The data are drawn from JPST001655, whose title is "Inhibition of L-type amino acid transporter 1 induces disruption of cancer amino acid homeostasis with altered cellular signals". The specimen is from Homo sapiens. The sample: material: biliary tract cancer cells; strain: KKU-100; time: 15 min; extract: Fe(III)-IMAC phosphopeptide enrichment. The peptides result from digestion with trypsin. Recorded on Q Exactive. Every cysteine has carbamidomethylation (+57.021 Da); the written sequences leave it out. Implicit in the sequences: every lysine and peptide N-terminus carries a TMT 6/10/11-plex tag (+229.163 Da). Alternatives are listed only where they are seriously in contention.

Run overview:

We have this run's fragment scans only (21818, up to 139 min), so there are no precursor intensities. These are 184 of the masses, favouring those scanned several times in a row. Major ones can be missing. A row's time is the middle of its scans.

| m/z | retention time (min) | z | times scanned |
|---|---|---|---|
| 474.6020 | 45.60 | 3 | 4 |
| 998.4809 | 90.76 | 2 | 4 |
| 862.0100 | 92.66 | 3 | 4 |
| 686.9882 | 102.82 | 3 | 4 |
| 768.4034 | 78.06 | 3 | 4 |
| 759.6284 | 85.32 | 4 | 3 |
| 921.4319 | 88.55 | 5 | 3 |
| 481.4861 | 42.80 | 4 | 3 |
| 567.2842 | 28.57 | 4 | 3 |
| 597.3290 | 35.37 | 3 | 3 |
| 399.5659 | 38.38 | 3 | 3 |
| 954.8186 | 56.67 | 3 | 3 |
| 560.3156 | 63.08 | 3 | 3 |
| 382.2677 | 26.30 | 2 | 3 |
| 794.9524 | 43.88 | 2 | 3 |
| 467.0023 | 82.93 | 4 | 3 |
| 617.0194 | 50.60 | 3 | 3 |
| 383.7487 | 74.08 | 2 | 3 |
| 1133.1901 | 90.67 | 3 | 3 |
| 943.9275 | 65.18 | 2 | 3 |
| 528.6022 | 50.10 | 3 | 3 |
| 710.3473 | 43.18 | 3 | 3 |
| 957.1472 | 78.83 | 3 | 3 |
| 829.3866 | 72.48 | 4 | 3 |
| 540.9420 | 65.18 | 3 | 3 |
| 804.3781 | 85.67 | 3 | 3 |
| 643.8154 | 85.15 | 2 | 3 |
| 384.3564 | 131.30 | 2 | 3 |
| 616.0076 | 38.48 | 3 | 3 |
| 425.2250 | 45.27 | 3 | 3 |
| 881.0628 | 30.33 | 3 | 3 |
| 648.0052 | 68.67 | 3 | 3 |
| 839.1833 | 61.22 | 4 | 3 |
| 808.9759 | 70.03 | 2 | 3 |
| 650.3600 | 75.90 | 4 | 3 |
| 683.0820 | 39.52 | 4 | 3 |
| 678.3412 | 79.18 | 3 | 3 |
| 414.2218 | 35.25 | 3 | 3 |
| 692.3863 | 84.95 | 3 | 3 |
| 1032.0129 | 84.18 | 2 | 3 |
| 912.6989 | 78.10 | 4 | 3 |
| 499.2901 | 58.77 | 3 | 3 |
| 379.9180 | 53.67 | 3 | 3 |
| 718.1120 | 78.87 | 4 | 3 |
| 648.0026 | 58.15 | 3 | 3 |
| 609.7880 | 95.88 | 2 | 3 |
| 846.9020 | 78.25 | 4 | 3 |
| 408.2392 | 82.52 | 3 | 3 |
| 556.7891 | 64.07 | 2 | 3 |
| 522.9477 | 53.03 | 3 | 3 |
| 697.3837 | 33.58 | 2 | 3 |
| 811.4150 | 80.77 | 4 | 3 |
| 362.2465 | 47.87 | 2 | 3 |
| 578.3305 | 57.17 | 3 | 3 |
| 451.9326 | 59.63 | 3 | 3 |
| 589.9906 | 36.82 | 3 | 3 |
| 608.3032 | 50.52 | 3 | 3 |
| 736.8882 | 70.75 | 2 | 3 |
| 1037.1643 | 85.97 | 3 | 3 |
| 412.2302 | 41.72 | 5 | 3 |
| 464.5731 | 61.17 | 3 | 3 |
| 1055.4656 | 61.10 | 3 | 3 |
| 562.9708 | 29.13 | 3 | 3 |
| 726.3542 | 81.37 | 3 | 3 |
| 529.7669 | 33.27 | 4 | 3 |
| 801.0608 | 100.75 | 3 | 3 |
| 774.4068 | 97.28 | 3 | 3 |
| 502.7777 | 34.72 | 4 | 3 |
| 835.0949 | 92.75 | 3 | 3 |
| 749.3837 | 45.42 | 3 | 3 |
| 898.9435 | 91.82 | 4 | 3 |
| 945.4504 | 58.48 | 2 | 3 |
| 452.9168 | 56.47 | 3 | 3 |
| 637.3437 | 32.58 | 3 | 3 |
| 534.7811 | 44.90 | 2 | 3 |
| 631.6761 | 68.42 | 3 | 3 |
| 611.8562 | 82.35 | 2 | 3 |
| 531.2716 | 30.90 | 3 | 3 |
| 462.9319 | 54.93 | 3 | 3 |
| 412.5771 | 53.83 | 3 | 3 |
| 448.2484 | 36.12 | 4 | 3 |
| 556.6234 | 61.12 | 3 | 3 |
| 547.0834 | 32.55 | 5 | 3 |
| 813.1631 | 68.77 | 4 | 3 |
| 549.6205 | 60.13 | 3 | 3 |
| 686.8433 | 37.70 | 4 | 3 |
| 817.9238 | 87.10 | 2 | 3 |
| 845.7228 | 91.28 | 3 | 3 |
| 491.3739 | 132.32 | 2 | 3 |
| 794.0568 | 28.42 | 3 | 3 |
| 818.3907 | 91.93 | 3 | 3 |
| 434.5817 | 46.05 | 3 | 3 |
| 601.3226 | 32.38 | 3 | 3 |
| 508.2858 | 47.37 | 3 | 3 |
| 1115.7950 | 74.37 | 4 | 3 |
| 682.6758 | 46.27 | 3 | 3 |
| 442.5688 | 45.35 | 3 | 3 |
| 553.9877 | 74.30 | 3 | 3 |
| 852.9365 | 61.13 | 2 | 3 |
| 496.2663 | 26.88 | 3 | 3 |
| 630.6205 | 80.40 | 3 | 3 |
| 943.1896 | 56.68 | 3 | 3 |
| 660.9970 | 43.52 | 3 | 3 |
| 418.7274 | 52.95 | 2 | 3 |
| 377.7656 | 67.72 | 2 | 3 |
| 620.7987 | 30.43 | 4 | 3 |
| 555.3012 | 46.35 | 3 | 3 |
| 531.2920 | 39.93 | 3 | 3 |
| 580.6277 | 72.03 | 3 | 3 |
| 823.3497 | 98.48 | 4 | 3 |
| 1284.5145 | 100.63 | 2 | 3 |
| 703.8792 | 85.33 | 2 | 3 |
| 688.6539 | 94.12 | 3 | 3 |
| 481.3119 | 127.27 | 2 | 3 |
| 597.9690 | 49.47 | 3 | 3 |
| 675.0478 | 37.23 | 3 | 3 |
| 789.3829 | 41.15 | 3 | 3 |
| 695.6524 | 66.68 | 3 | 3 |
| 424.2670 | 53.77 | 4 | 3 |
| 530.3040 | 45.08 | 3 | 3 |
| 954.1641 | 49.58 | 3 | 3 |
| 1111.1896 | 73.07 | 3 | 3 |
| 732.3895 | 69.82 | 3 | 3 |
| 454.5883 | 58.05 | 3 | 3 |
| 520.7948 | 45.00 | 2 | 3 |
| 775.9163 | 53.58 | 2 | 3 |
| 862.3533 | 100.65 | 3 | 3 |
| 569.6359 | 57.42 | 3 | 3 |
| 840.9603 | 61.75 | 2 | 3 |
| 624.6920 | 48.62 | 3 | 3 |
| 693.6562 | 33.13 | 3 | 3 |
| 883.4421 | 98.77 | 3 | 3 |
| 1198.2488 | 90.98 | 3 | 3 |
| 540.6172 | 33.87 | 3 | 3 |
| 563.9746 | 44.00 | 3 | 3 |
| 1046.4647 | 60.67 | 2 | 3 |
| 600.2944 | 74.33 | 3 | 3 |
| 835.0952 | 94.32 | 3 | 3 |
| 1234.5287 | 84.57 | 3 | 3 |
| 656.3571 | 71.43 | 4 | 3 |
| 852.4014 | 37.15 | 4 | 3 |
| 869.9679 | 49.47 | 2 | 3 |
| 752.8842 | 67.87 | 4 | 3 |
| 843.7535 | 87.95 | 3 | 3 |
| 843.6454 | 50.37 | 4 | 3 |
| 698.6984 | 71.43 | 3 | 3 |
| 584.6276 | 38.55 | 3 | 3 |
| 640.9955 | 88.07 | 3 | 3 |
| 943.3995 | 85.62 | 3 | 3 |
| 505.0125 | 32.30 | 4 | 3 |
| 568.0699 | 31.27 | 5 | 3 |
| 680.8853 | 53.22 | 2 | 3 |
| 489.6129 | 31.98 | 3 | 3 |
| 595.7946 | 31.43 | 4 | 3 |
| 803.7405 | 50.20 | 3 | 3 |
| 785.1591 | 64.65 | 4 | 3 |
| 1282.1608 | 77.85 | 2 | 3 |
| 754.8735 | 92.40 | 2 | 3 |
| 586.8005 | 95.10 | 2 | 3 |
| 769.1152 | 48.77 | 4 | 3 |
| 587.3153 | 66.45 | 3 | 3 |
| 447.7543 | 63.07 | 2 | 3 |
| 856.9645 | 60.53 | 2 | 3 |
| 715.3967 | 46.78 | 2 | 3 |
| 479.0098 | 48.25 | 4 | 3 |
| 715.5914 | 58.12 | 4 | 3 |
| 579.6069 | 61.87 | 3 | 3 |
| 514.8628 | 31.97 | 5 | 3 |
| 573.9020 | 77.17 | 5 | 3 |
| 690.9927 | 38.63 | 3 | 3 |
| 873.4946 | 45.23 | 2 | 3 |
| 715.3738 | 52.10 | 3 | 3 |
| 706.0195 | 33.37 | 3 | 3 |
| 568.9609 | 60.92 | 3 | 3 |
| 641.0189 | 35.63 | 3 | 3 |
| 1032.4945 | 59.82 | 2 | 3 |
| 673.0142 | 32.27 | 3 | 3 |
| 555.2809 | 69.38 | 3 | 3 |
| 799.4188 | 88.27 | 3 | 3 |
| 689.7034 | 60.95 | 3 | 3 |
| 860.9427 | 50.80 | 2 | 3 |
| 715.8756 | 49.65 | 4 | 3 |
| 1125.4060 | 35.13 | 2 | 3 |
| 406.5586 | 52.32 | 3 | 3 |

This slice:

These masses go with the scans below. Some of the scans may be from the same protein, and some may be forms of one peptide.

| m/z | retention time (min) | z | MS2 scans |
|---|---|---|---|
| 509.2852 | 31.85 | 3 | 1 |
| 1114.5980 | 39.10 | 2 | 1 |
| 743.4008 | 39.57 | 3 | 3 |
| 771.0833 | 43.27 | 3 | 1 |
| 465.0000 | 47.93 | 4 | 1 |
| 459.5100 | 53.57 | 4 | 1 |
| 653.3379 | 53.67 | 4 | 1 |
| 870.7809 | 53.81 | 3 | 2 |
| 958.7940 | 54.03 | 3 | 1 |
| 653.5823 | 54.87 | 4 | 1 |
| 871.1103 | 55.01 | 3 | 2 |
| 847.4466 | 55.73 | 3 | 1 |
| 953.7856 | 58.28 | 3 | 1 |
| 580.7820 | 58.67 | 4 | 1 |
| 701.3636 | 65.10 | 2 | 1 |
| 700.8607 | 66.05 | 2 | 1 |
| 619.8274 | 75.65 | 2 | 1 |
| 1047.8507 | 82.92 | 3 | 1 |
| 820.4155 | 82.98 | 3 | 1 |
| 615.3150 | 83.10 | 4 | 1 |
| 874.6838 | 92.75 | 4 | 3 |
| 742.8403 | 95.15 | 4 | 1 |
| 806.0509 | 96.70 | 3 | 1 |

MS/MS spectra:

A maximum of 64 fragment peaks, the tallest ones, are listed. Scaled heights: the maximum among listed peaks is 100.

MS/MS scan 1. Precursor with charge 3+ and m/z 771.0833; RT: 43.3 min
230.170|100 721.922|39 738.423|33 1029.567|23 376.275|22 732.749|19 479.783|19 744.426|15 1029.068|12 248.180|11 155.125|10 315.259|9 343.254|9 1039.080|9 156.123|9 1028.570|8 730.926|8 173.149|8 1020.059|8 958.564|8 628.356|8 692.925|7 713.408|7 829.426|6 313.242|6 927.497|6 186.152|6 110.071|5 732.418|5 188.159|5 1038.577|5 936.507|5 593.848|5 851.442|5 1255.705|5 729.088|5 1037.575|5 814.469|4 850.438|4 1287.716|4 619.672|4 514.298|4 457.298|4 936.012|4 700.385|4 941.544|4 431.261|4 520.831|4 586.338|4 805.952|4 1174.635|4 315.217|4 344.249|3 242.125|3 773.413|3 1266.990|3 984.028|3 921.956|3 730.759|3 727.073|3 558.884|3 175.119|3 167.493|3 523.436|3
Annotated peaks: 376.275 = y1+; 431.261 = y5++; 958.564 = y6+; 479.783 = y6++; 343.254 = b1+; 457.298 = b2+; 586.338 = b3+; 700.385 = b4+; 829.426 = b5+; 593.848 = b6++; 941.544 = y6-NH3+; 514.298 = y7-H3PO4++; 692.925 = y8-H3PO4++; 814.469 = y10-H3PO4++; 936.012 = y12-H3PO4++; 1255.705 = b7-H3PO4+; 628.356 = b7-H3PO4++; 315.259 = a1+; 738.423 = precursor-H3PO4+++; 230.170 = intact tag; 936.507 = y12-H3PO4++ iso1
Top hit: INENEKS(+79.97)PSQNRK
Estimated confidence: 99%
Protein: Fizzy-related protein homolog (FZR1, Q9UM11)

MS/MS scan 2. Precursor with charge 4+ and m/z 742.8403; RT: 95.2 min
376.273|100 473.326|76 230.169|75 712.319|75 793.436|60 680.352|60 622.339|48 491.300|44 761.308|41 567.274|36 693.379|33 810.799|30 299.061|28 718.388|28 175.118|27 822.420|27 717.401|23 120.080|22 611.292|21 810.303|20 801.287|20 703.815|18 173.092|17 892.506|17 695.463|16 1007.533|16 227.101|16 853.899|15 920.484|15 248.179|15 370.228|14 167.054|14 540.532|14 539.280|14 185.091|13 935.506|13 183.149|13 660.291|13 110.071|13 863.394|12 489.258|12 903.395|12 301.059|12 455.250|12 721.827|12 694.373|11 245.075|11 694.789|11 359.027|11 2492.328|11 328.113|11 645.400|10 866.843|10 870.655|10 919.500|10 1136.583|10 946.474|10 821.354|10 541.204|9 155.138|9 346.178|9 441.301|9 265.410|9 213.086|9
Annotated peaks: 376.273 = y1+; 491.300 = y2+; 622.339 = y3+; 693.379 = y4+; 822.420 = y5+; 935.506 = y6+; 810.303 = b12++; 540.532 = b12+++; 866.843 = b13++; 370.228 = b2-H3PO4+; 660.291 = b10-H3PO4++; 761.308 = b12-H3PO4++; 801.287 = b12-H2O++; 110.071 = imm(H); 230.169 = intact tag; 810.799 = b12++ iso1
Top hit: AS(+79.97)SARHS(+79.97)SEDSDITSLIEAMDK
Estimated confidence: 30%
Alternative assignments: AS(+79.97)SARHSS(+79.97)EDSDITSLIEAMDK (25%); AS(+79.97)S(+79.97)ARHSSEDSDITSLIEAMDK (15%)
These differ only in where the modification sits.
Protein: Transmembrane protein 131 (TMEM131, Q92545), if the peptide is right

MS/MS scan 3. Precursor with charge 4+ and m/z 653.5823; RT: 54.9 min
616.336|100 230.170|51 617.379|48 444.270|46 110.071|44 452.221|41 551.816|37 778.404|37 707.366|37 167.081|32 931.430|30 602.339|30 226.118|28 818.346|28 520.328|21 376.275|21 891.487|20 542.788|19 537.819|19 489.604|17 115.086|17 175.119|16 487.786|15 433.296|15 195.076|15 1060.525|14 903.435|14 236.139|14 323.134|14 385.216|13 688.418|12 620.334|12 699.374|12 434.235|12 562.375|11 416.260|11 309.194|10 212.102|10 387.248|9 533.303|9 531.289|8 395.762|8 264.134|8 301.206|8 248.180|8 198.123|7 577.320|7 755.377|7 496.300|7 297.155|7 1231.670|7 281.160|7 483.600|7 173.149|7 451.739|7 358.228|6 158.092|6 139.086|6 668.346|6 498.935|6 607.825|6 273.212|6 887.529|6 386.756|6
Annotated peaks: 175.119 = y1+; 434.235 = y4+; 533.303 = y5+; 620.334 = y6+; 707.366 = y7+; 778.404 = y8+; 891.487 = y9+; 386.756 = b3++; 887.529 = b4+; 444.270 = b4++; 487.786 = b5++; 551.816 = b6++; 1231.670 = b7+; 616.336 = b7++; 158.092 = y1-NH3+; 607.825 = b7-NH3++; 699.374 = b9-H3PO4++; 230.170 = intact tag
Top hit: KANN(+0.98)SQEPS(+79.97)PQLASSVASTR
Estimated confidence: 60%
Alternative assignments: KAN(+0.98)NSQEPS(+79.97)PQLASSVASTR (30%)
Protein: PDZ and LIM domain protein 5 (PDLIM5, Q96HC4)

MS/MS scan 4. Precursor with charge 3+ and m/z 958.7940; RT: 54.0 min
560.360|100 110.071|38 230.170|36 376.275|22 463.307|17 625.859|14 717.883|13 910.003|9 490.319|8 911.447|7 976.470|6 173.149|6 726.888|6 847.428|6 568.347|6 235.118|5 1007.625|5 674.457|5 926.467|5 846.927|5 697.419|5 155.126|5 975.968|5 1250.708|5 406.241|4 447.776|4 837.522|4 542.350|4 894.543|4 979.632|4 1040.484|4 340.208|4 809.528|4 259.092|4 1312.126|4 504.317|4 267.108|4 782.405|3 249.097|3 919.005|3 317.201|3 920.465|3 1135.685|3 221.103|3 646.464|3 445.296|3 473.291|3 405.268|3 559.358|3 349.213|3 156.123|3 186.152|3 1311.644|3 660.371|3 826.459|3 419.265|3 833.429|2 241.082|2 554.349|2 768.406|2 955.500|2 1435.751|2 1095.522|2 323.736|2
Annotated peaks: 376.275 = y1+; 463.307 = y2+; 560.360 = y3+; 697.419 = y4+; 349.213 = y4++; 826.459 = y5+; 955.500 = y6+; 317.201 = b1+; 674.457 = b2+; 837.522 = b3+; 419.265 = b3++; 894.543 = b4+; 447.776 = b4++; 1007.625 = b5+; 504.317 = b5++; 1135.685 = b6+; 568.347 = b6++; 1250.708 = b7+; 625.859 = b7++; 445.296 = y2-H2O+; 542.350 = y3-H2O+; 340.208 = y4-H2O++; 660.371 = b8-H3PO4++; 717.883 = b9-H3PO4++; 782.405 = b10-H3PO4++; 846.927 = b11-H3PO4++; 911.447 = b12-H3PO4++; 975.968 = b13-H3PO4++; 1040.484 = b14-H3PO4++; 646.464 = a2+; 809.528 = a3+; 979.632 = a5+; 235.118 = internal-HP; 241.082 = internal-EE-H2O; 249.097 = internal-EH-H2O; 259.092 = internal-EE; 267.108 = internal-EH; 110.071 = imm(H); 230.170 = intact tag; 847.428 = b11-H3PO4++ iso1; 976.470 = b13-H3PO4++ iso1
Top hit: SKYGLQDS(+79.97)DEEEEEHPSK
Estimated confidence: 99%
Protein: Nuclear pore complex protein Nup98-Nup96 (NUP98, P52948)

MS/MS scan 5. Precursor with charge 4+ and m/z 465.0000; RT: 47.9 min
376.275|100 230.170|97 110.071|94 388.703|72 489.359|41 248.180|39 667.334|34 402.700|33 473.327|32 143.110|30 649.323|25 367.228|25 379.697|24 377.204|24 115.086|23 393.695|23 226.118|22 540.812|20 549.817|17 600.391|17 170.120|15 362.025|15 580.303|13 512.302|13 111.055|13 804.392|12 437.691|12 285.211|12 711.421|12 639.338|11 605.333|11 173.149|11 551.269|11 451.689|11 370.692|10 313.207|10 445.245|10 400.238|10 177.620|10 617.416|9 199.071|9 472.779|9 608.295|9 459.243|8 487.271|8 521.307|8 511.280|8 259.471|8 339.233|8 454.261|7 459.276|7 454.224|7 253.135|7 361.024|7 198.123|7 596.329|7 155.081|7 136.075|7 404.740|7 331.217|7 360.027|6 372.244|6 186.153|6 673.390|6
Annotated peaks: 376.275 = y1+; 489.359 = y2+; 617.416 = y3+; 367.228 = b1+; 454.261 = b2+; 511.280 = b3+; 451.689 = b6++; 600.391 = y3-NH3+; 580.303 = b4-H3PO4+; 667.334 = b5-H3PO4+; 804.392 = b6-H3PO4+; 402.700 = b6-H3PO4++; 459.243 = b7-H3PO4++; 339.233 = a1+; 110.071 = imm(H); 230.170 = intact tag
Top hit: HSGS(+79.97)SHLPQQLK
Estimated confidence: 65%
Alternative assignments: HSGSS(+79.97)HLPQQLK (30%)
These differ only in where the modification sits.
Protein: TLE family member 5 (TLE5, Q08117)

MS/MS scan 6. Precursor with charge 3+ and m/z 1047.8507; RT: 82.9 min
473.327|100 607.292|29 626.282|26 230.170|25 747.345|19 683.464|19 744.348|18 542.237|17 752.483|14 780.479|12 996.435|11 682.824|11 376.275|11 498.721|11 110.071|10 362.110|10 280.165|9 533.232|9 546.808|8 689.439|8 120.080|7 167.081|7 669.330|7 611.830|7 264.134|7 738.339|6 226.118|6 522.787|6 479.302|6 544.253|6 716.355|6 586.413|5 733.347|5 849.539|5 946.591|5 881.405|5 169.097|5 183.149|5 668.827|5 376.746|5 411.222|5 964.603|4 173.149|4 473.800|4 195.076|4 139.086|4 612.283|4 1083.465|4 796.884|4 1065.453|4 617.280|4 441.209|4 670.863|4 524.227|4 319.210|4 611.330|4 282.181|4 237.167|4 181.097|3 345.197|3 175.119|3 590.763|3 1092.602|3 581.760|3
Annotated peaks: 376.275 = y1+; 473.327 = y2+; 237.167 = y2++; 586.413 = y3+; 683.464 = y4+; 522.787 = y7++; 345.197 = b1+; 607.292 = b3+; 744.348 = b4+; 881.405 = b5+; 441.209 = b5++; 996.435 = b6+; 498.721 = b6++; 1083.465 = b7+; 542.237 = b7++; 590.763 = b8++; 626.282 = b9++; 682.824 = b10++; 747.345 = b11++; 796.884 = b12++; 752.483 = y5-H3PO4+; 376.746 = y5-H3PO4++; 849.539 = y6-H3PO4+; 946.591 = y7-H3PO4+; 473.800 = y7-H3PO4++; 1065.453 = b7-H2O+; 533.232 = b7-H2O++; 581.760 = b8-H2O++; 617.280 = b9-H2O++; 738.339 = b11-H2O++; 716.355 = a4+; 169.097 = internal-PA; 226.118 = internal-QP; 282.181 = internal-PAL; 362.110 = internal-PPS(+79.97); 411.222 = internal-PALE; 110.071 = imm(H); 120.080 = imm(F); 230.170 = intact tag
Top hit: DFDHHDSPALEVFTEQPPS(+79.97)PLPK
Estimated confidence: 99%
Protein: Transmembrane protein 131 (TMEM131, Q92545)

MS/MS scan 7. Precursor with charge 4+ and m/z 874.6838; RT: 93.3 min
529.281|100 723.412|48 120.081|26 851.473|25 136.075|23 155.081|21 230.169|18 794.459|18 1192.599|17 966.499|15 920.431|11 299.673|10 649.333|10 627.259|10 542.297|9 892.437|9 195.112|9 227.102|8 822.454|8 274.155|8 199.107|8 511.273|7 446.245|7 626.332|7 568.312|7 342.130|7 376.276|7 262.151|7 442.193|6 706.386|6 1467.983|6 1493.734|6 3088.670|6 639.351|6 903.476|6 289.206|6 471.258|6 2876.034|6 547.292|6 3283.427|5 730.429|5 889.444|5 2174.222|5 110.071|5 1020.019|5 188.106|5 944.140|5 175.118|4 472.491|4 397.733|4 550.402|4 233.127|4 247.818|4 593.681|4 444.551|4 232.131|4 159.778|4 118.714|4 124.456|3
Annotated peaks: nothing assigned
Top hit: not identified

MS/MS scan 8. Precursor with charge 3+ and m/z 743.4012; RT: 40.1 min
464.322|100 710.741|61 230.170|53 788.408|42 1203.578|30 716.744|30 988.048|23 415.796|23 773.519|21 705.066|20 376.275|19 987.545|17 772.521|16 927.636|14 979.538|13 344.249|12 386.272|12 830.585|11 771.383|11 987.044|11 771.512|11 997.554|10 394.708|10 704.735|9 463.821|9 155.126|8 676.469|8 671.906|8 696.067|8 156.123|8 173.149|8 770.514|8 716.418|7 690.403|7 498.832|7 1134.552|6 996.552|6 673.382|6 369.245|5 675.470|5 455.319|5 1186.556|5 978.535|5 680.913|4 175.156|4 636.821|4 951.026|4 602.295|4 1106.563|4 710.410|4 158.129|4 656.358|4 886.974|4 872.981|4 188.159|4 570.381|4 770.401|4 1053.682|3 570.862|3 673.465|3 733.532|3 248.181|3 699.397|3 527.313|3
Annotated peaks: 376.275 = y1+; 733.532 = y2+; 830.585 = y3+; 415.796 = y3++; 927.636 = y4+; 464.322 = y4++; 386.272 = b1+; 673.382 = b4+; 788.408 = b5+; 394.708 = b5++; 1134.552 = b9+; 498.832 = y5-H3PO4++; 1053.682 = y6-H3PO4+; 570.862 = y7-H3PO4++; 671.906 = y9-H3PO4++; 872.981 = y13-H3PO4++; 527.313 = b3-NH3+; 656.358 = b4-NH3+; 770.401 = b5-H2O+; 771.383 = b5-NH3+; 1203.578 = b10-H3PO4+; 602.295 = b10-H3PO4++; 1106.563 = a9+; 710.741 = precursor-H3PO4+++; 455.319 = internal-PK; 230.170 = intact tag
Top hit: RASEDTTSGS(+79.97)PPKK
Estimated confidence: 99%
Protein: Apoptosis inhibitor 5 (API5, Q9BZZ5)

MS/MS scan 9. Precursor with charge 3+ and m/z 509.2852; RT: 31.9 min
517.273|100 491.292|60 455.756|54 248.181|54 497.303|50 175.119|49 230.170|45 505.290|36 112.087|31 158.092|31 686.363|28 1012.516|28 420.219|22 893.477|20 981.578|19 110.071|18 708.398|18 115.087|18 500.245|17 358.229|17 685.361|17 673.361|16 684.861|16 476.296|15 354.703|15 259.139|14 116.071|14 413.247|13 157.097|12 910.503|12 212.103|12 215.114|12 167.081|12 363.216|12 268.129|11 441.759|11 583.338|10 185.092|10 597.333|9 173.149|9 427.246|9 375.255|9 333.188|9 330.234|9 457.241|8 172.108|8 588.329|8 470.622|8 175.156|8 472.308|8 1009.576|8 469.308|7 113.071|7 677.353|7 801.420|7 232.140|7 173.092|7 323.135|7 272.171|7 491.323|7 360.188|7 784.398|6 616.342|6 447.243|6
Annotated peaks: 175.119 = y1+; 232.140 = y2+; 333.188 = y3+; 420.219 = y4+; 517.273 = y5+; 259.139 = y5++; 616.342 = y6+; 673.361 = y7+; 801.420 = y8+; 1012.516 = y10+; 358.229 = b1+; 363.216 = b4++; 427.246 = b5++; 910.503 = b6+; 455.756 = b6++; 1009.576 = b7+; 505.290 = b7++; 597.333 = b9++; 158.092 = y1-NH3+; 215.114 = y2-NH3+; 500.245 = y5-NH3+; 784.398 = y8-NH3+; 497.303 = b2-NH3+; 708.398 = b4-NH3+; 354.703 = b4-NH3++; 893.477 = b6-NH3+; 447.243 = b6-NH3++; 588.329 = b9-H2O++; 330.234 = a1+; 981.578 = a7+; 157.097 = internal-GV; 167.081 = internal-PS-H2O; 185.092 = internal-PS; 212.103 = internal-PN; 112.087 = imm(R-NH3); 230.170 = intact tag
Top hit: QRPNQGVPSTGR
Estimated confidence: 99%
Protein: PDZ and LIM domain protein 5 (PDLIM5, Q96HC4)

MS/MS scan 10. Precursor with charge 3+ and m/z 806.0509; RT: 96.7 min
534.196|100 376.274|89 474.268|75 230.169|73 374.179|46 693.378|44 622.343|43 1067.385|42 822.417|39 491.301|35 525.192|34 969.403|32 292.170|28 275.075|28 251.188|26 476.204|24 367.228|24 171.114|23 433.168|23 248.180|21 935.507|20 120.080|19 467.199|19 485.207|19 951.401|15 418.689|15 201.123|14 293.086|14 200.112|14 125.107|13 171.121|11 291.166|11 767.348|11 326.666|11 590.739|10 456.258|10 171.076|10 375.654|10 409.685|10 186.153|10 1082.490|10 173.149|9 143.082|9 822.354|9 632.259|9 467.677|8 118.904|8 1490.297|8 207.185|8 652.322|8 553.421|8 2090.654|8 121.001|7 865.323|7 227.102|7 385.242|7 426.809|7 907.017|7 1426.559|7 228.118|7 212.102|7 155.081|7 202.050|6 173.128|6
Annotated peaks: 376.274 = y1+; 491.301 = y2+; 622.343 = y3+; 693.378 = y4+; 822.417 = y5+; 935.507 = y6+; 367.228 = b1+; 375.654 = b4++; 865.323 = b5+; 433.168 = b5++; 1067.385 = b7+; 534.196 = b7++; 590.739 = b8++; 652.322 = b4-H3PO4+; 326.666 = b4-H3PO4++; 767.348 = b5-H3PO4+; 467.677 = b6-H2O++; 969.403 = b7-H3PO4+; 485.207 = b7-H3PO4++; 525.192 = b7-H2O++; 1082.490 = b8-H3PO4+; 632.259 = b9-H2O++; 173.128 = internal-SL-CO; 201.123 = internal-SL; 230.169 = intact tag
Top hit: HS(+79.97)SEDSDITSLIEAMDK
Estimated confidence: 55%
Alternative assignments: HSS(+79.97)EDSDITSLIEAMDK (45%)
These differ only in where the modification sits.
Protein: Transmembrane protein 131 (TMEM131, Q92545)

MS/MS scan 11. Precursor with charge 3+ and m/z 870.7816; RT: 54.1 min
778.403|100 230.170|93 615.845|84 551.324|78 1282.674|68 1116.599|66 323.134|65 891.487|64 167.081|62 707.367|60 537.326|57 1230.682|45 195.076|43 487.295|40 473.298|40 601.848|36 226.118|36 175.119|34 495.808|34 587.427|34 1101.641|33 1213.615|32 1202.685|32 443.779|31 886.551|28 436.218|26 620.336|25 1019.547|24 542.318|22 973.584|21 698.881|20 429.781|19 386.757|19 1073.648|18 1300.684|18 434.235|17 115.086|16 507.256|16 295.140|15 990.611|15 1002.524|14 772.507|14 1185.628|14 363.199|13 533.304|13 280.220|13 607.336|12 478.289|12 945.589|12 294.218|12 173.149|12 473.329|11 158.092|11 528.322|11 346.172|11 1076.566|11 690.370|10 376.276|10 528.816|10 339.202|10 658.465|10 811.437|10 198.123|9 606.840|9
Annotated peaks: 175.119 = y1+; 363.199 = y3+; 434.235 = y4+; 533.304 = y5+; 620.336 = y6+; 707.367 = y7+; 778.403 = y8+; 891.487 = y9+; 1019.547 = y10+; 1116.599 = y11+; 587.427 = b1+; 294.218 = b1++; 658.465 = b2+; 772.507 = b3+; 386.757 = b3++; 886.551 = b4+; 443.779 = b4++; 973.584 = b5+; 487.295 = b5++; 1101.641 = b6+; 551.324 = b6++; 1230.682 = b7+; 615.845 = b7++; 158.092 = y1-NH3+; 346.172 = y3-NH3+; 1002.524 = y10-NH3+; 1185.628 = y12-H3PO4+; 1282.674 = y13-H3PO4+; 478.289 = b5-H2O++; 542.318 = b6-H2O++; 606.840 = b7-H2O++; 607.336 = b7-NH3++; 698.881 = b9-H3PO4++; 811.437 = b11-H3PO4++; 945.589 = a5+; 1073.648 = a6+; 1202.685 = a7+; 198.123 = internal-PQ-CO; 226.118 = internal-PQ; 339.202 = internal-PQL; 230.170 = intact tag
Top hit: KANNSQEPS(+79.97)PQLASSVASTR
Estimated confidence: 99%
Protein: PDZ and LIM domain protein 5 (PDLIM5, Q96HC4)

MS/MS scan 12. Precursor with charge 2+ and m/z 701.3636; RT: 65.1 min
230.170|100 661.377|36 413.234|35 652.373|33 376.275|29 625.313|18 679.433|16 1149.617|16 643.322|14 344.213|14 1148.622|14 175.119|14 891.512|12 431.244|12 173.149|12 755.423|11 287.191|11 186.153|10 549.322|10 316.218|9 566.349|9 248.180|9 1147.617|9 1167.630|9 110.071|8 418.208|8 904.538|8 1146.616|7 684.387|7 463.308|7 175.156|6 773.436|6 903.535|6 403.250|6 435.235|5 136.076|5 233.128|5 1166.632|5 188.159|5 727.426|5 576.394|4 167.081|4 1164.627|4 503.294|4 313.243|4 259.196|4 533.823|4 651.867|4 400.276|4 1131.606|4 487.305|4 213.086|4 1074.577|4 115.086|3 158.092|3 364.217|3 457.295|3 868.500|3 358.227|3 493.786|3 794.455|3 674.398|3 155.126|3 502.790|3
Annotated peaks: 175.119 = y1+; 435.235 = y3+; 287.191 = b1+; 400.276 = b2+; 487.305 = b3+; 158.092 = y1-NH3+; 418.208 = y3-NH3+; 684.387 = b5-H3PO4+; 755.423 = b6-H3PO4+; 868.500 = b7-H3PO4+; 259.196 = a1+; 651.867 = precursor-H3PO4++; 136.076 = imm(Y); 230.170 = intact tag; 652.373 = precursor-H3PO4++ iso1
Top hit: GLSQS(+79.97)ALPYR picked at isotope +1
Estimated confidence: 60%
Protein: Small ribosomal subunit protein uS15 (RPS13, P62277), if the peptide is right

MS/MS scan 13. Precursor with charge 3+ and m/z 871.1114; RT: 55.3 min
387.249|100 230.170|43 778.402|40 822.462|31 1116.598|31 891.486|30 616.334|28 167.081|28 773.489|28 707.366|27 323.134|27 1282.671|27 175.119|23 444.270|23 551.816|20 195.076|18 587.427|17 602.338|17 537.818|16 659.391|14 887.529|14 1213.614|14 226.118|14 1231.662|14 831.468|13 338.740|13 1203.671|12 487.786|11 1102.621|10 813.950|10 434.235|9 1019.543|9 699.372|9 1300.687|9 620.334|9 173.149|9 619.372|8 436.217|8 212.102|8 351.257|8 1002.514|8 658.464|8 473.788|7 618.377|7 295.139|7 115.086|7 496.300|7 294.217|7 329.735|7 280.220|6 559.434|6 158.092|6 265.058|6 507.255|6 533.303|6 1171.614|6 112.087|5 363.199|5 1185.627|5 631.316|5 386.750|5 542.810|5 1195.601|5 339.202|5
Against scan 11, this peptide measures about 0.99 Da heavier. The peaks in common include that scan's y4+, y5+, y6+, y7+, y8+, y9+, y10+ and y11+. Shifted by that mass, divided by the ion's charge: that scan's b3+ to 773.489, b3++ to 387.249, b4+ to 887.529, b4++ to 444.270.
Annotated peaks: 175.119 = y1+; 363.199 = y3+; 434.235 = y4+; 533.303 = y5+; 620.334 = y6+; 707.366 = y7+; 778.402 = y8+; 891.486 = y9+; 1019.543 = y10+; 1116.598 = y11+; 1300.687 = y13+; 587.427 = b1+; 294.217 = b1++; 658.464 = b2+; 329.735 = b2++; 773.489 = b3+; 387.249 = b3++; 887.529 = b4+; 444.270 = b4++; 158.092 = y1-NH3+; 1002.514 = y10-NH3+; 1185.627 = y12-H2O+; 1282.671 = y13-H2O+; 542.810 = b6-H3PO4++; 699.372 = b9-H3PO4++; 559.434 = a1+; 226.118 = internal-PQ; 339.202 = internal-PQL; 112.087 = imm(R-NH3); 230.170 = intact tag
Top hit: KAN(+0.98)NS(+79.97)QEPSPQLASSVASTR
Estimated confidence: 90%
Protein: PDZ and LIM domain protein 5 (PDLIM5, Q96HC4)

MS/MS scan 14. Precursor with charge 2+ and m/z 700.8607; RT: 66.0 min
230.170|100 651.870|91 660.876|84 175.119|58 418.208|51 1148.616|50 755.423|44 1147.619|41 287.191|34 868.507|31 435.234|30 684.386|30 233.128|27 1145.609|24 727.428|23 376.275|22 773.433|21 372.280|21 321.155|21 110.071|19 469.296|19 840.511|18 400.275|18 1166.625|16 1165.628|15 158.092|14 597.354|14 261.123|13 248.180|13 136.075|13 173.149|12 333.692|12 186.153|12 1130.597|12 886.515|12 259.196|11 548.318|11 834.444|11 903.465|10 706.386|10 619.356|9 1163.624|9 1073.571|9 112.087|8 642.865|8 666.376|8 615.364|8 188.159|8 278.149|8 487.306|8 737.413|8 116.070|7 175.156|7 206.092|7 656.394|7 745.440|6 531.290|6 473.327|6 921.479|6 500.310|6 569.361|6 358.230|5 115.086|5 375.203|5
Annotated peaks: 175.119 = y1+; 435.234 = y3+; 548.318 = y4+; 619.356 = y5+; 706.386 = y6+; 834.444 = y7+; 287.191 = b1+; 400.275 = b2+; 158.092 = y1-NH3+; 321.155 = y2-NH3+; 418.208 = y3-NH3+; 531.290 = y4-NH3+; 903.465 = y8-H3PO4+; 469.296 = b3-H3PO4+; 597.354 = b4-H3PO4+; 684.386 = b5-H3PO4+; 755.423 = b6-H3PO4+; 868.507 = b7-H3PO4+; 259.196 = a1+; 372.280 = a2+; 651.870 = precursor-H3PO4++; 233.128 = internal-PY-CO; 261.123 = internal-PY; 112.087 = imm(R-NH3); 136.075 = imm(Y); 230.170 = intact tag
Top hit: GLS(+79.97)QSALPYR
Estimated confidence: 60%
Alternative assignments: GLSQS(+79.97)ALPYR (35%)
These differ only in where the modification sits.
Protein: Small ribosomal subunit protein uS15 (RPS13, P62277)

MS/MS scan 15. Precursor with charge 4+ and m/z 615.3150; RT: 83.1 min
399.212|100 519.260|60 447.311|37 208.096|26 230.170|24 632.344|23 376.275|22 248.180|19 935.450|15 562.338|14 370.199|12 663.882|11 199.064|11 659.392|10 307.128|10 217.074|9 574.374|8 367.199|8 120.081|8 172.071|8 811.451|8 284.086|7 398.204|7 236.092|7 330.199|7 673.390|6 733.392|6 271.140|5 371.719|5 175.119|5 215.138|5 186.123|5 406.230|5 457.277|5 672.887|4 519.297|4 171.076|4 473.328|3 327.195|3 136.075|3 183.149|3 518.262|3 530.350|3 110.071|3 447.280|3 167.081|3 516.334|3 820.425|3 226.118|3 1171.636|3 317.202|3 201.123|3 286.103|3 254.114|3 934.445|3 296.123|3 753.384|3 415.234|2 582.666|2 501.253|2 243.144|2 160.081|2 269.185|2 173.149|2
Annotated peaks: 376.275 = y1+; 447.311 = y2+; 317.202 = b1+; 519.260 = b3+; 632.344 = b4+; 733.392 = b5+; 820.425 = b6+; 935.450 = b7+; 501.253 = b3-H2O+; 271.140 = internal-GNV; 230.170 = intact tag
Top hit: SSDITSDLGNVLTST(+79.97)PNAK
Estimated confidence: 65%
Alternative assignments: SSDITSDLGNVLTS(+79.97)TPNAK (15%); SSDITSDLGNVLT(+79.97)STPNAK (10%)
These differ only in where the modification sits.
Protein: Isoform 2 of Acyl-CoA-binding domain-containing protein 5 (ACBD5, Q5T8D3-2) (or a close relative)

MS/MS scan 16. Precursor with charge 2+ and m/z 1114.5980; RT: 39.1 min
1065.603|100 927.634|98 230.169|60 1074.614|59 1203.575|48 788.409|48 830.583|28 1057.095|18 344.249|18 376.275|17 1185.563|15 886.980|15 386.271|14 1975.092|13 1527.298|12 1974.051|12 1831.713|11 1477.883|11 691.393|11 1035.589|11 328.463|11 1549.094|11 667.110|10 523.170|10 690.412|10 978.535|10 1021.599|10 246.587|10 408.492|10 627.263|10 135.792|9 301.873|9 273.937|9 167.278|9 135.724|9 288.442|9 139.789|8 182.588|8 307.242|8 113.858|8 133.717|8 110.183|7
Same neutral mass as scan 8, at another charge. Shared peaks include scan 8's b1+, b5+, y1+, y3+ and y4+.
Annotated peaks: 376.275 = y1+; 830.583 = y3+; 927.634 = y4+; 386.271 = b1+; 788.409 = b5+; 1203.575 = b10-H3PO4+; 1065.603 = precursor-H3PO4++; 230.169 = intact tag
Top hit: RASEDTTSGS(+79.97)PPKK
Estimated confidence: 60%
Alternative assignments: RASEDT(+79.97)TSGSPPKK (10%); RASEDTT(+79.97)SGSPPKK (10%); RASEDTTS(+79.97)GSPPKK (10%)
These differ only in where the modification sits.
Protein: Apoptosis inhibitor 5 (API5, Q9BZZ5)

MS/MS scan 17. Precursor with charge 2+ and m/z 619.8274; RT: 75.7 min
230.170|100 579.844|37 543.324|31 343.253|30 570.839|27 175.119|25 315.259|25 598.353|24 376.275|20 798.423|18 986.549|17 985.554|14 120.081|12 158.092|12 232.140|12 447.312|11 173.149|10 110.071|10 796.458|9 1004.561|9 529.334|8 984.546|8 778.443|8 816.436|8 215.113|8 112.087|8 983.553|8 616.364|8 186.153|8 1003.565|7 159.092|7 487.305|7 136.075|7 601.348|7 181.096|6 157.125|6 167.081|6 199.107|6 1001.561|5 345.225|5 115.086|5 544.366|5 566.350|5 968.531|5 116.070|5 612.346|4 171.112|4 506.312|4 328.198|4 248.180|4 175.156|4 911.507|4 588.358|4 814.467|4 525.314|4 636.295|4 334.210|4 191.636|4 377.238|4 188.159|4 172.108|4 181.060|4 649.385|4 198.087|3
Annotated peaks: 175.119 = y1+; 232.140 = y2+; 345.225 = y3+; 543.324 = y5+; 343.253 = b1+; 529.334 = b2+; 158.092 = y1-NH3+; 215.113 = y2-NH3+; 328.198 = y3-NH3+; 525.314 = y5-H2O+; 612.346 = y6-H3PO4+; 798.423 = y7-H3PO4+; 598.353 = b3-H3PO4+; 796.458 = b5-H3PO4+; 315.259 = a1+; 570.839 = precursor-H3PO4++; 112.087 = imm(R-NH3); 159.092 = imm(W); 230.170 = intact tag
Top hit: IWS(+79.97)PTIGR
Estimated confidence: 95%
Protein: Transmembrane protein 131 (TMEM131, Q92545)

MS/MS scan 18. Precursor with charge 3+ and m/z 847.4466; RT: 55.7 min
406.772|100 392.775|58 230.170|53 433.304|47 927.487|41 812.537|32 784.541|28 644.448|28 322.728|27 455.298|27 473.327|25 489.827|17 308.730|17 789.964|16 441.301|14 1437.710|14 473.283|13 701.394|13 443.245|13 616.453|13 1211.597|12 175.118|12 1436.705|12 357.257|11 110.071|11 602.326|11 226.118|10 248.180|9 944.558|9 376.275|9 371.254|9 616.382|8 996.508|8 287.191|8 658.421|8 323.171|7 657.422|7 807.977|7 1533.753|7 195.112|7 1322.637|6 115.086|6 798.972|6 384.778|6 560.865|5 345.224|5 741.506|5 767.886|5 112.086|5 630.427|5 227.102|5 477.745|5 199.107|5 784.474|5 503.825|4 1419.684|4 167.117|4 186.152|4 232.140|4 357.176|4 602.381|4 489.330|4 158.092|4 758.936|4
Annotated peaks: 175.118 = y1+; 232.140 = y2+; 345.224 = y3+; 473.283 = y4+; 602.326 = y5+; 701.394 = y6+; 927.487 = y8+; 287.191 = b1+; 644.448 = b2+; 322.728 = b2++; 741.506 = b3+; 371.254 = b3++; 812.537 = b4+; 406.772 = b4++; 455.298 = b5++; 503.825 = b6++; 616.382 = b8++; 158.092 = y1-NH3+; 996.508 = y9-H3PO4+; 1211.597 = y11-H3PO4+; 1436.705 = y13-H3PO4+; 1533.753 = y14-H3PO4+; 616.453 = a2+; 784.541 = a4+; 167.117 = internal-PP-CO; 195.112 = internal-PP; 199.107 = internal-PE-CO; 226.118 = internal-PQ; 227.102 = internal-PE; 323.171 = internal-PPQ; 357.176 = internal-VEQ; 112.086 = imm(R-NH3); 230.170 = intact tag; 1437.710 = y13-H3PO4+ iso1
Top hit: GKPAPPPQSQS(+79.97)PEVEQLGR
Estimated confidence: 98%
Protein: Nuclear pore complex protein Nup98-Nup96 (NUP98, P52948)

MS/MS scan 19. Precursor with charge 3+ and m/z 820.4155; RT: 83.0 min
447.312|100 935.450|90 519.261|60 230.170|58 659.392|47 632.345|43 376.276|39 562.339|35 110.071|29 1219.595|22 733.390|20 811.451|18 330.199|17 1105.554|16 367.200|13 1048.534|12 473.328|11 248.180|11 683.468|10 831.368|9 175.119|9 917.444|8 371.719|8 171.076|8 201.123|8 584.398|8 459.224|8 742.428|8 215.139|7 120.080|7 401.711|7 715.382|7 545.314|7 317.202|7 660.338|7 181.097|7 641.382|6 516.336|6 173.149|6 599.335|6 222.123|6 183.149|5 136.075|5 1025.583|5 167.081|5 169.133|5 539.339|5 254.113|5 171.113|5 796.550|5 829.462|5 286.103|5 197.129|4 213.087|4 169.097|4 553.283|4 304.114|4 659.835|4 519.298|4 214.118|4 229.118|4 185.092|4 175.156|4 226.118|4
Annotated peaks: 376.276 = y1+; 447.312 = y2+; 562.339 = y3+; 659.392 = y4+; 330.199 = y4++; 317.202 = b1+; 519.261 = b3+; 632.345 = b4+; 733.390 = b5+; 935.450 = b7+; 1048.534 = b8+; 1105.554 = b9+; 1219.595 = b10+; 545.314 = y3-NH3+; 641.382 = y4-H2O+; 742.428 = y5-H2O+; 371.719 = y5-H2O++; 829.462 = y6-H2O+; 715.382 = b5-H2O+; 917.444 = b7-H2O+; 171.113 = internal-LG; 185.092 = internal-PN(+0.98)-CO; 197.129 = internal-IT-H2O; 201.123 = internal-DI-CO; 213.087 = internal-PN(+0.98); 214.118 = internal-NV; 215.139 = internal-IT; 229.118 = internal-DI; 286.103 = internal-TSD-H2O; 304.114 = internal-TSD; 230.170 = intact tag
Top hit: SSDITSDLGNVLT(+79.97)STPN(+0.98)AK
Estimated confidence: 90%
Protein: Isoform 2 of Acyl-CoA-binding domain-containing protein 5 (ACBD5, Q5T8D3-2) (or a close relative)

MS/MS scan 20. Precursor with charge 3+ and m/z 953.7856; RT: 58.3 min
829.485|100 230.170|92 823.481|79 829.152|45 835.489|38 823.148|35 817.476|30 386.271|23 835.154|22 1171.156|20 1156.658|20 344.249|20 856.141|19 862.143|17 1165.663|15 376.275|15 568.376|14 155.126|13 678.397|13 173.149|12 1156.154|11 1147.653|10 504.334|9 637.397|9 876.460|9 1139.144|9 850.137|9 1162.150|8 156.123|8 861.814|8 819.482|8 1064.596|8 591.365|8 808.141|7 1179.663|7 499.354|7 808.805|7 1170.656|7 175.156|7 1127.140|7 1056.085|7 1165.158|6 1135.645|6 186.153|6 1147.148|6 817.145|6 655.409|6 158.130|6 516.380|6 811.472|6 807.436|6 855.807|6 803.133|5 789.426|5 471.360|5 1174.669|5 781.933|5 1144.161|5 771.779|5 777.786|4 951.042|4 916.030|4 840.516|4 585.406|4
Annotated peaks: nothing assigned
Top hit: no peptide assigned

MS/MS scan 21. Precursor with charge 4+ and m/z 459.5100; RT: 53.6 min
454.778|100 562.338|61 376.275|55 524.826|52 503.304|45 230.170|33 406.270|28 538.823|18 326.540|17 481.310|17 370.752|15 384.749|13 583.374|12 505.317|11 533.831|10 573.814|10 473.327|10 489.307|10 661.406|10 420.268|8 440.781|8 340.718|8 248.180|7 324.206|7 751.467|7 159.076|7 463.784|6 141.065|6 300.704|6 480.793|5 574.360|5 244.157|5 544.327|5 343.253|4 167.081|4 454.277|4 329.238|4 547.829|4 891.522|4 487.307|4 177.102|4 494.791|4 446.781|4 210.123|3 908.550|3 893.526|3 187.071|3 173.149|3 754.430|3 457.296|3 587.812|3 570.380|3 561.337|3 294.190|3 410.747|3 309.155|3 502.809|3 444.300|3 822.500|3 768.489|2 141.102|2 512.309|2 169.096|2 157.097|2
Annotated peaks: 376.275 = y1+; 505.317 = y2+; 562.338 = y3+; 661.406 = y4+; 343.253 = b1+; 444.300 = b2+; 300.704 = b3++; 768.489 = b5+; 384.749 = b5++; 420.268 = b6++; 587.812 = b9++; 487.307 = y2-H2O+; 244.157 = y2-H2O++; 544.327 = y3-H2O+; 583.374 = b3-NH3+; 340.718 = b4-NH3++; 751.467 = b5-NH3+; 822.500 = b6-NH3+; 908.550 = b7-H3PO4+; 454.778 = b7-H3PO4++; 503.304 = b8-H3PO4++; 538.823 = b9-H3PO4++; 141.102 = internal-PA-CO; 157.097 = internal-VG; 159.076 = internal-GE-CO; 169.096 = internal-PA; 187.071 = internal-GE; 230.170 = intact tag
Top hit: LTRPAAS(+79.97)PAVGEK
Estimated confidence: 99%
Protein: CLK4-associating serine/arginine rich protein (CLASRP, Q8N2M8)

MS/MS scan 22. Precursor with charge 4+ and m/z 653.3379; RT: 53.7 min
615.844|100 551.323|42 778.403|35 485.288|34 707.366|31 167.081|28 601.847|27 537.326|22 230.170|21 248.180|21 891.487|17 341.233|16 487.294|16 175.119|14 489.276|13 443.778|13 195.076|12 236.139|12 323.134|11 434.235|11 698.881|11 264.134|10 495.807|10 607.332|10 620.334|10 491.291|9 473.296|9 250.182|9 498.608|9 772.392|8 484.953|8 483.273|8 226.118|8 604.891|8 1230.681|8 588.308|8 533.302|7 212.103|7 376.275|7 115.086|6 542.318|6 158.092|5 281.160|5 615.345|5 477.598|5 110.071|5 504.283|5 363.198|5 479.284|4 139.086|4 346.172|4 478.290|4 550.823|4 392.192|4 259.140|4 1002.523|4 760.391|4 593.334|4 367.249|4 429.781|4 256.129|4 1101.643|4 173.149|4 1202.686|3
The same neutral mass as scan 11, in a different charge state and at about the same time. Recurring here: that scan's y1+, y3+, y4+, y5+, y6+, y7+, y8+ and y9+.
Annotated peaks: 175.119 = y1+; 363.198 = y3+; 434.235 = y4+; 533.302 = y5+; 620.334 = y6+; 707.366 = y7+; 778.403 = y8+; 891.487 = y9+; 443.778 = b4++; 487.294 = b5++; 1101.643 = b6+; 551.323 = b6++; 1230.681 = b7+; 615.844 = b7++; 158.092 = y1-NH3+; 259.140 = y2-NH3+; 346.172 = y3-NH3+; 760.391 = y8-H2O+; 1002.523 = y10-NH3+; 478.290 = b5-H2O++; 542.318 = b6-H2O++; 607.332 = b7-NH3++; 698.881 = b9-H3PO4++; 1202.686 = a7+; 226.118 = internal-PQ; 230.170 = intact tag
Top hit: KANNSQEPS(+79.97)PQLASSVASTR
Estimated confidence: 99%
Protein: PDZ and LIM domain protein 5 (PDLIM5, Q96HC4)

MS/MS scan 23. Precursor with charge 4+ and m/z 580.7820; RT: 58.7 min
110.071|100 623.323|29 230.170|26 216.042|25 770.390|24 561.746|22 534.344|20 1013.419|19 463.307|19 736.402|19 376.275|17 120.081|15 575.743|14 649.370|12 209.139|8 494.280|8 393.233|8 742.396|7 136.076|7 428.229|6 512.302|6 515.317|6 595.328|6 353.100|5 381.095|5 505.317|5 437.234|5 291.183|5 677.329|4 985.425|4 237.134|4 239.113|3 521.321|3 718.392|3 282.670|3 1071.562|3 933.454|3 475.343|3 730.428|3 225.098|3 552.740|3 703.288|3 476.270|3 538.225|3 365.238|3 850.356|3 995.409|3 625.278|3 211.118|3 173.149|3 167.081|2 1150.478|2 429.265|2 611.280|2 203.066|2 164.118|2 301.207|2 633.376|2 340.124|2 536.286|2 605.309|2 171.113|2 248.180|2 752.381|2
Annotated peaks: 376.275 = y1+; 463.307 = y2+; 534.344 = y3+; 649.370 = y4+; 736.402 = y5+; 437.234 = y6++; 1071.562 = y8+; 536.286 = y8++; 393.233 = b1+; 494.280 = b2+; 623.323 = b3+; 770.390 = b4+; 1013.419 = b5+; 1150.478 = b6+; 575.743 = b6++; 625.278 = b7++; 718.392 = y5-H2O+; 428.229 = y6-H2O++; 476.270 = b2-H2O+; 605.309 = b3-H2O+; 752.381 = b4-H2O+; 995.409 = b5-H2O+; 365.238 = a1+; 595.328 = a3+; 742.396 = a4+; 985.425 = a5+; 203.066 = internal-SD; 209.139 = internal-HV-CO; 211.118 = internal-TH-CO; 225.098 = internal-HS; 237.134 = internal-HV; 239.113 = internal-TH; 340.124 = internal-HSD; 353.100 = internal-Y(+79.97)H-CO; 381.095 = internal-Y(+79.97)H; 538.225 = internal-PTHSD; 110.071 = imm(H); 120.081 = imm(F); 136.076 = imm(Y); 216.042 = imm(Y(ph)); 230.170 = intact tag
Top hit: YTEFY(+79.97)HVPTHSDASK
Estimated confidence: 99%
Protein: PDZ and LIM domain protein 5 (PDLIM5, Q96HC4)

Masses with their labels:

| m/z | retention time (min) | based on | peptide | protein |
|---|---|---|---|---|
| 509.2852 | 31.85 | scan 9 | QRPNQGVPSTGR | PDLIM5 |
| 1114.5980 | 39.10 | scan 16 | RASEDTTSGS(+79.97)PPKK (site uncertain) | API5 |
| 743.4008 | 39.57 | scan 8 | RASEDTTSGS(+79.97)PPKK | API5 |
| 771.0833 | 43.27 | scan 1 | INENEKS(+79.97)PSQNRK | FZR1 |
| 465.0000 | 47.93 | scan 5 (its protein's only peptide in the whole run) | HSGS(+79.97)SHLPQQLK (site uncertain) | TLE5 (rests on one peptide) |
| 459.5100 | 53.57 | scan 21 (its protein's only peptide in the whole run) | LTRPAAS(+79.97)PAVGEK | CLASRP (rests on one peptide) |
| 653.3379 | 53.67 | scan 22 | KANNSQEPS(+79.97)PQLASSVASTR | PDLIM5 |
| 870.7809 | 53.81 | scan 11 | KANNSQEPS(+79.97)PQLASSVASTR | PDLIM5 |
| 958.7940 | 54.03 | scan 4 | SKYGLQDS(+79.97)DEEEEEHPSK | NUP98 |
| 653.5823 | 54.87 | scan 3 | KANN(+0.98)SQEPS(+79.97)PQLASSVASTR (uncertain) | PDLIM5 |
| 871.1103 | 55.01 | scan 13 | KAN(+0.98)NS(+79.97)QEPSPQLASSVASTR | PDLIM5 |
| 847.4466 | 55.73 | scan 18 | GKPAPPPQSQS(+79.97)PEVEQLGR | NUP98 |
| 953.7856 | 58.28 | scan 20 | unknown | - |
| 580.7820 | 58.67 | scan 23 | YTEFY(+79.97)HVPTHSDASK | PDLIM5 |
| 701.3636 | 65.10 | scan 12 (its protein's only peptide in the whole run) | GLSQS(+79.97)ALPYR picked at isotope +1 (uncertain) | RPS13, if the peptide is right (rests on one peptide) |
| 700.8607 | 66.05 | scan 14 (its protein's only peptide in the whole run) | GLS(+79.97)QSALPYR (site uncertain) | RPS13 (rests on one peptide) |
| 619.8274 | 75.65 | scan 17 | IWS(+79.97)PTIGR | TMEM131 |
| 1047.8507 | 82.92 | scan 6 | DFDHHDSPALEVFTEQPPS(+79.97)PLPK | TMEM131 |
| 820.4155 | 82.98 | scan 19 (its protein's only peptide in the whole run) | SSDITSDLGNVLT(+79.97)STPN(+0.98)AK | ACBD5 (or a close relative) (rests on one peptide) |
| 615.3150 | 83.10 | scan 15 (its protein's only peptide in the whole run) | SSDITSDLGNVLTST(+79.97)PNAK (site uncertain) | ACBD5 (or a close relative) (rests on one peptide) |
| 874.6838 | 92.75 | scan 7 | unknown | - |
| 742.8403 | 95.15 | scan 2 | AS(+79.97)SARHS(+79.97)SEDSDITSLIEAMDK (only a guess) | TMEM131, if the peptide is right |
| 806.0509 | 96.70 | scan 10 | HS(+79.97)SEDSDITSLIEAMDK (site uncertain) | TMEM131 |

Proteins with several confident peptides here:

- Scans 3, 9, 11, 13, 22 and 23: 3 peptides of PDZ and LIM domain protein 5 (PDLIM5, Q96HC4). These scans cover residues 247-261, 305-324 and 364-375 of its 596 residues.
- Scans 4 and 18: 2 peptides of Nuclear pore complex protein Nup98-Nup96 (NUP98, P52948). These scans cover residues 881-898 and 924-942 of its 1817 residues.
- Scans 6, 10 and 17: 3 peptides of Transmembrane protein 131 (TMEM131, Q92545). These scans cover residues 1340-1379 and 1861-1868 of its 1883 residues. Scan 2 may belong here too.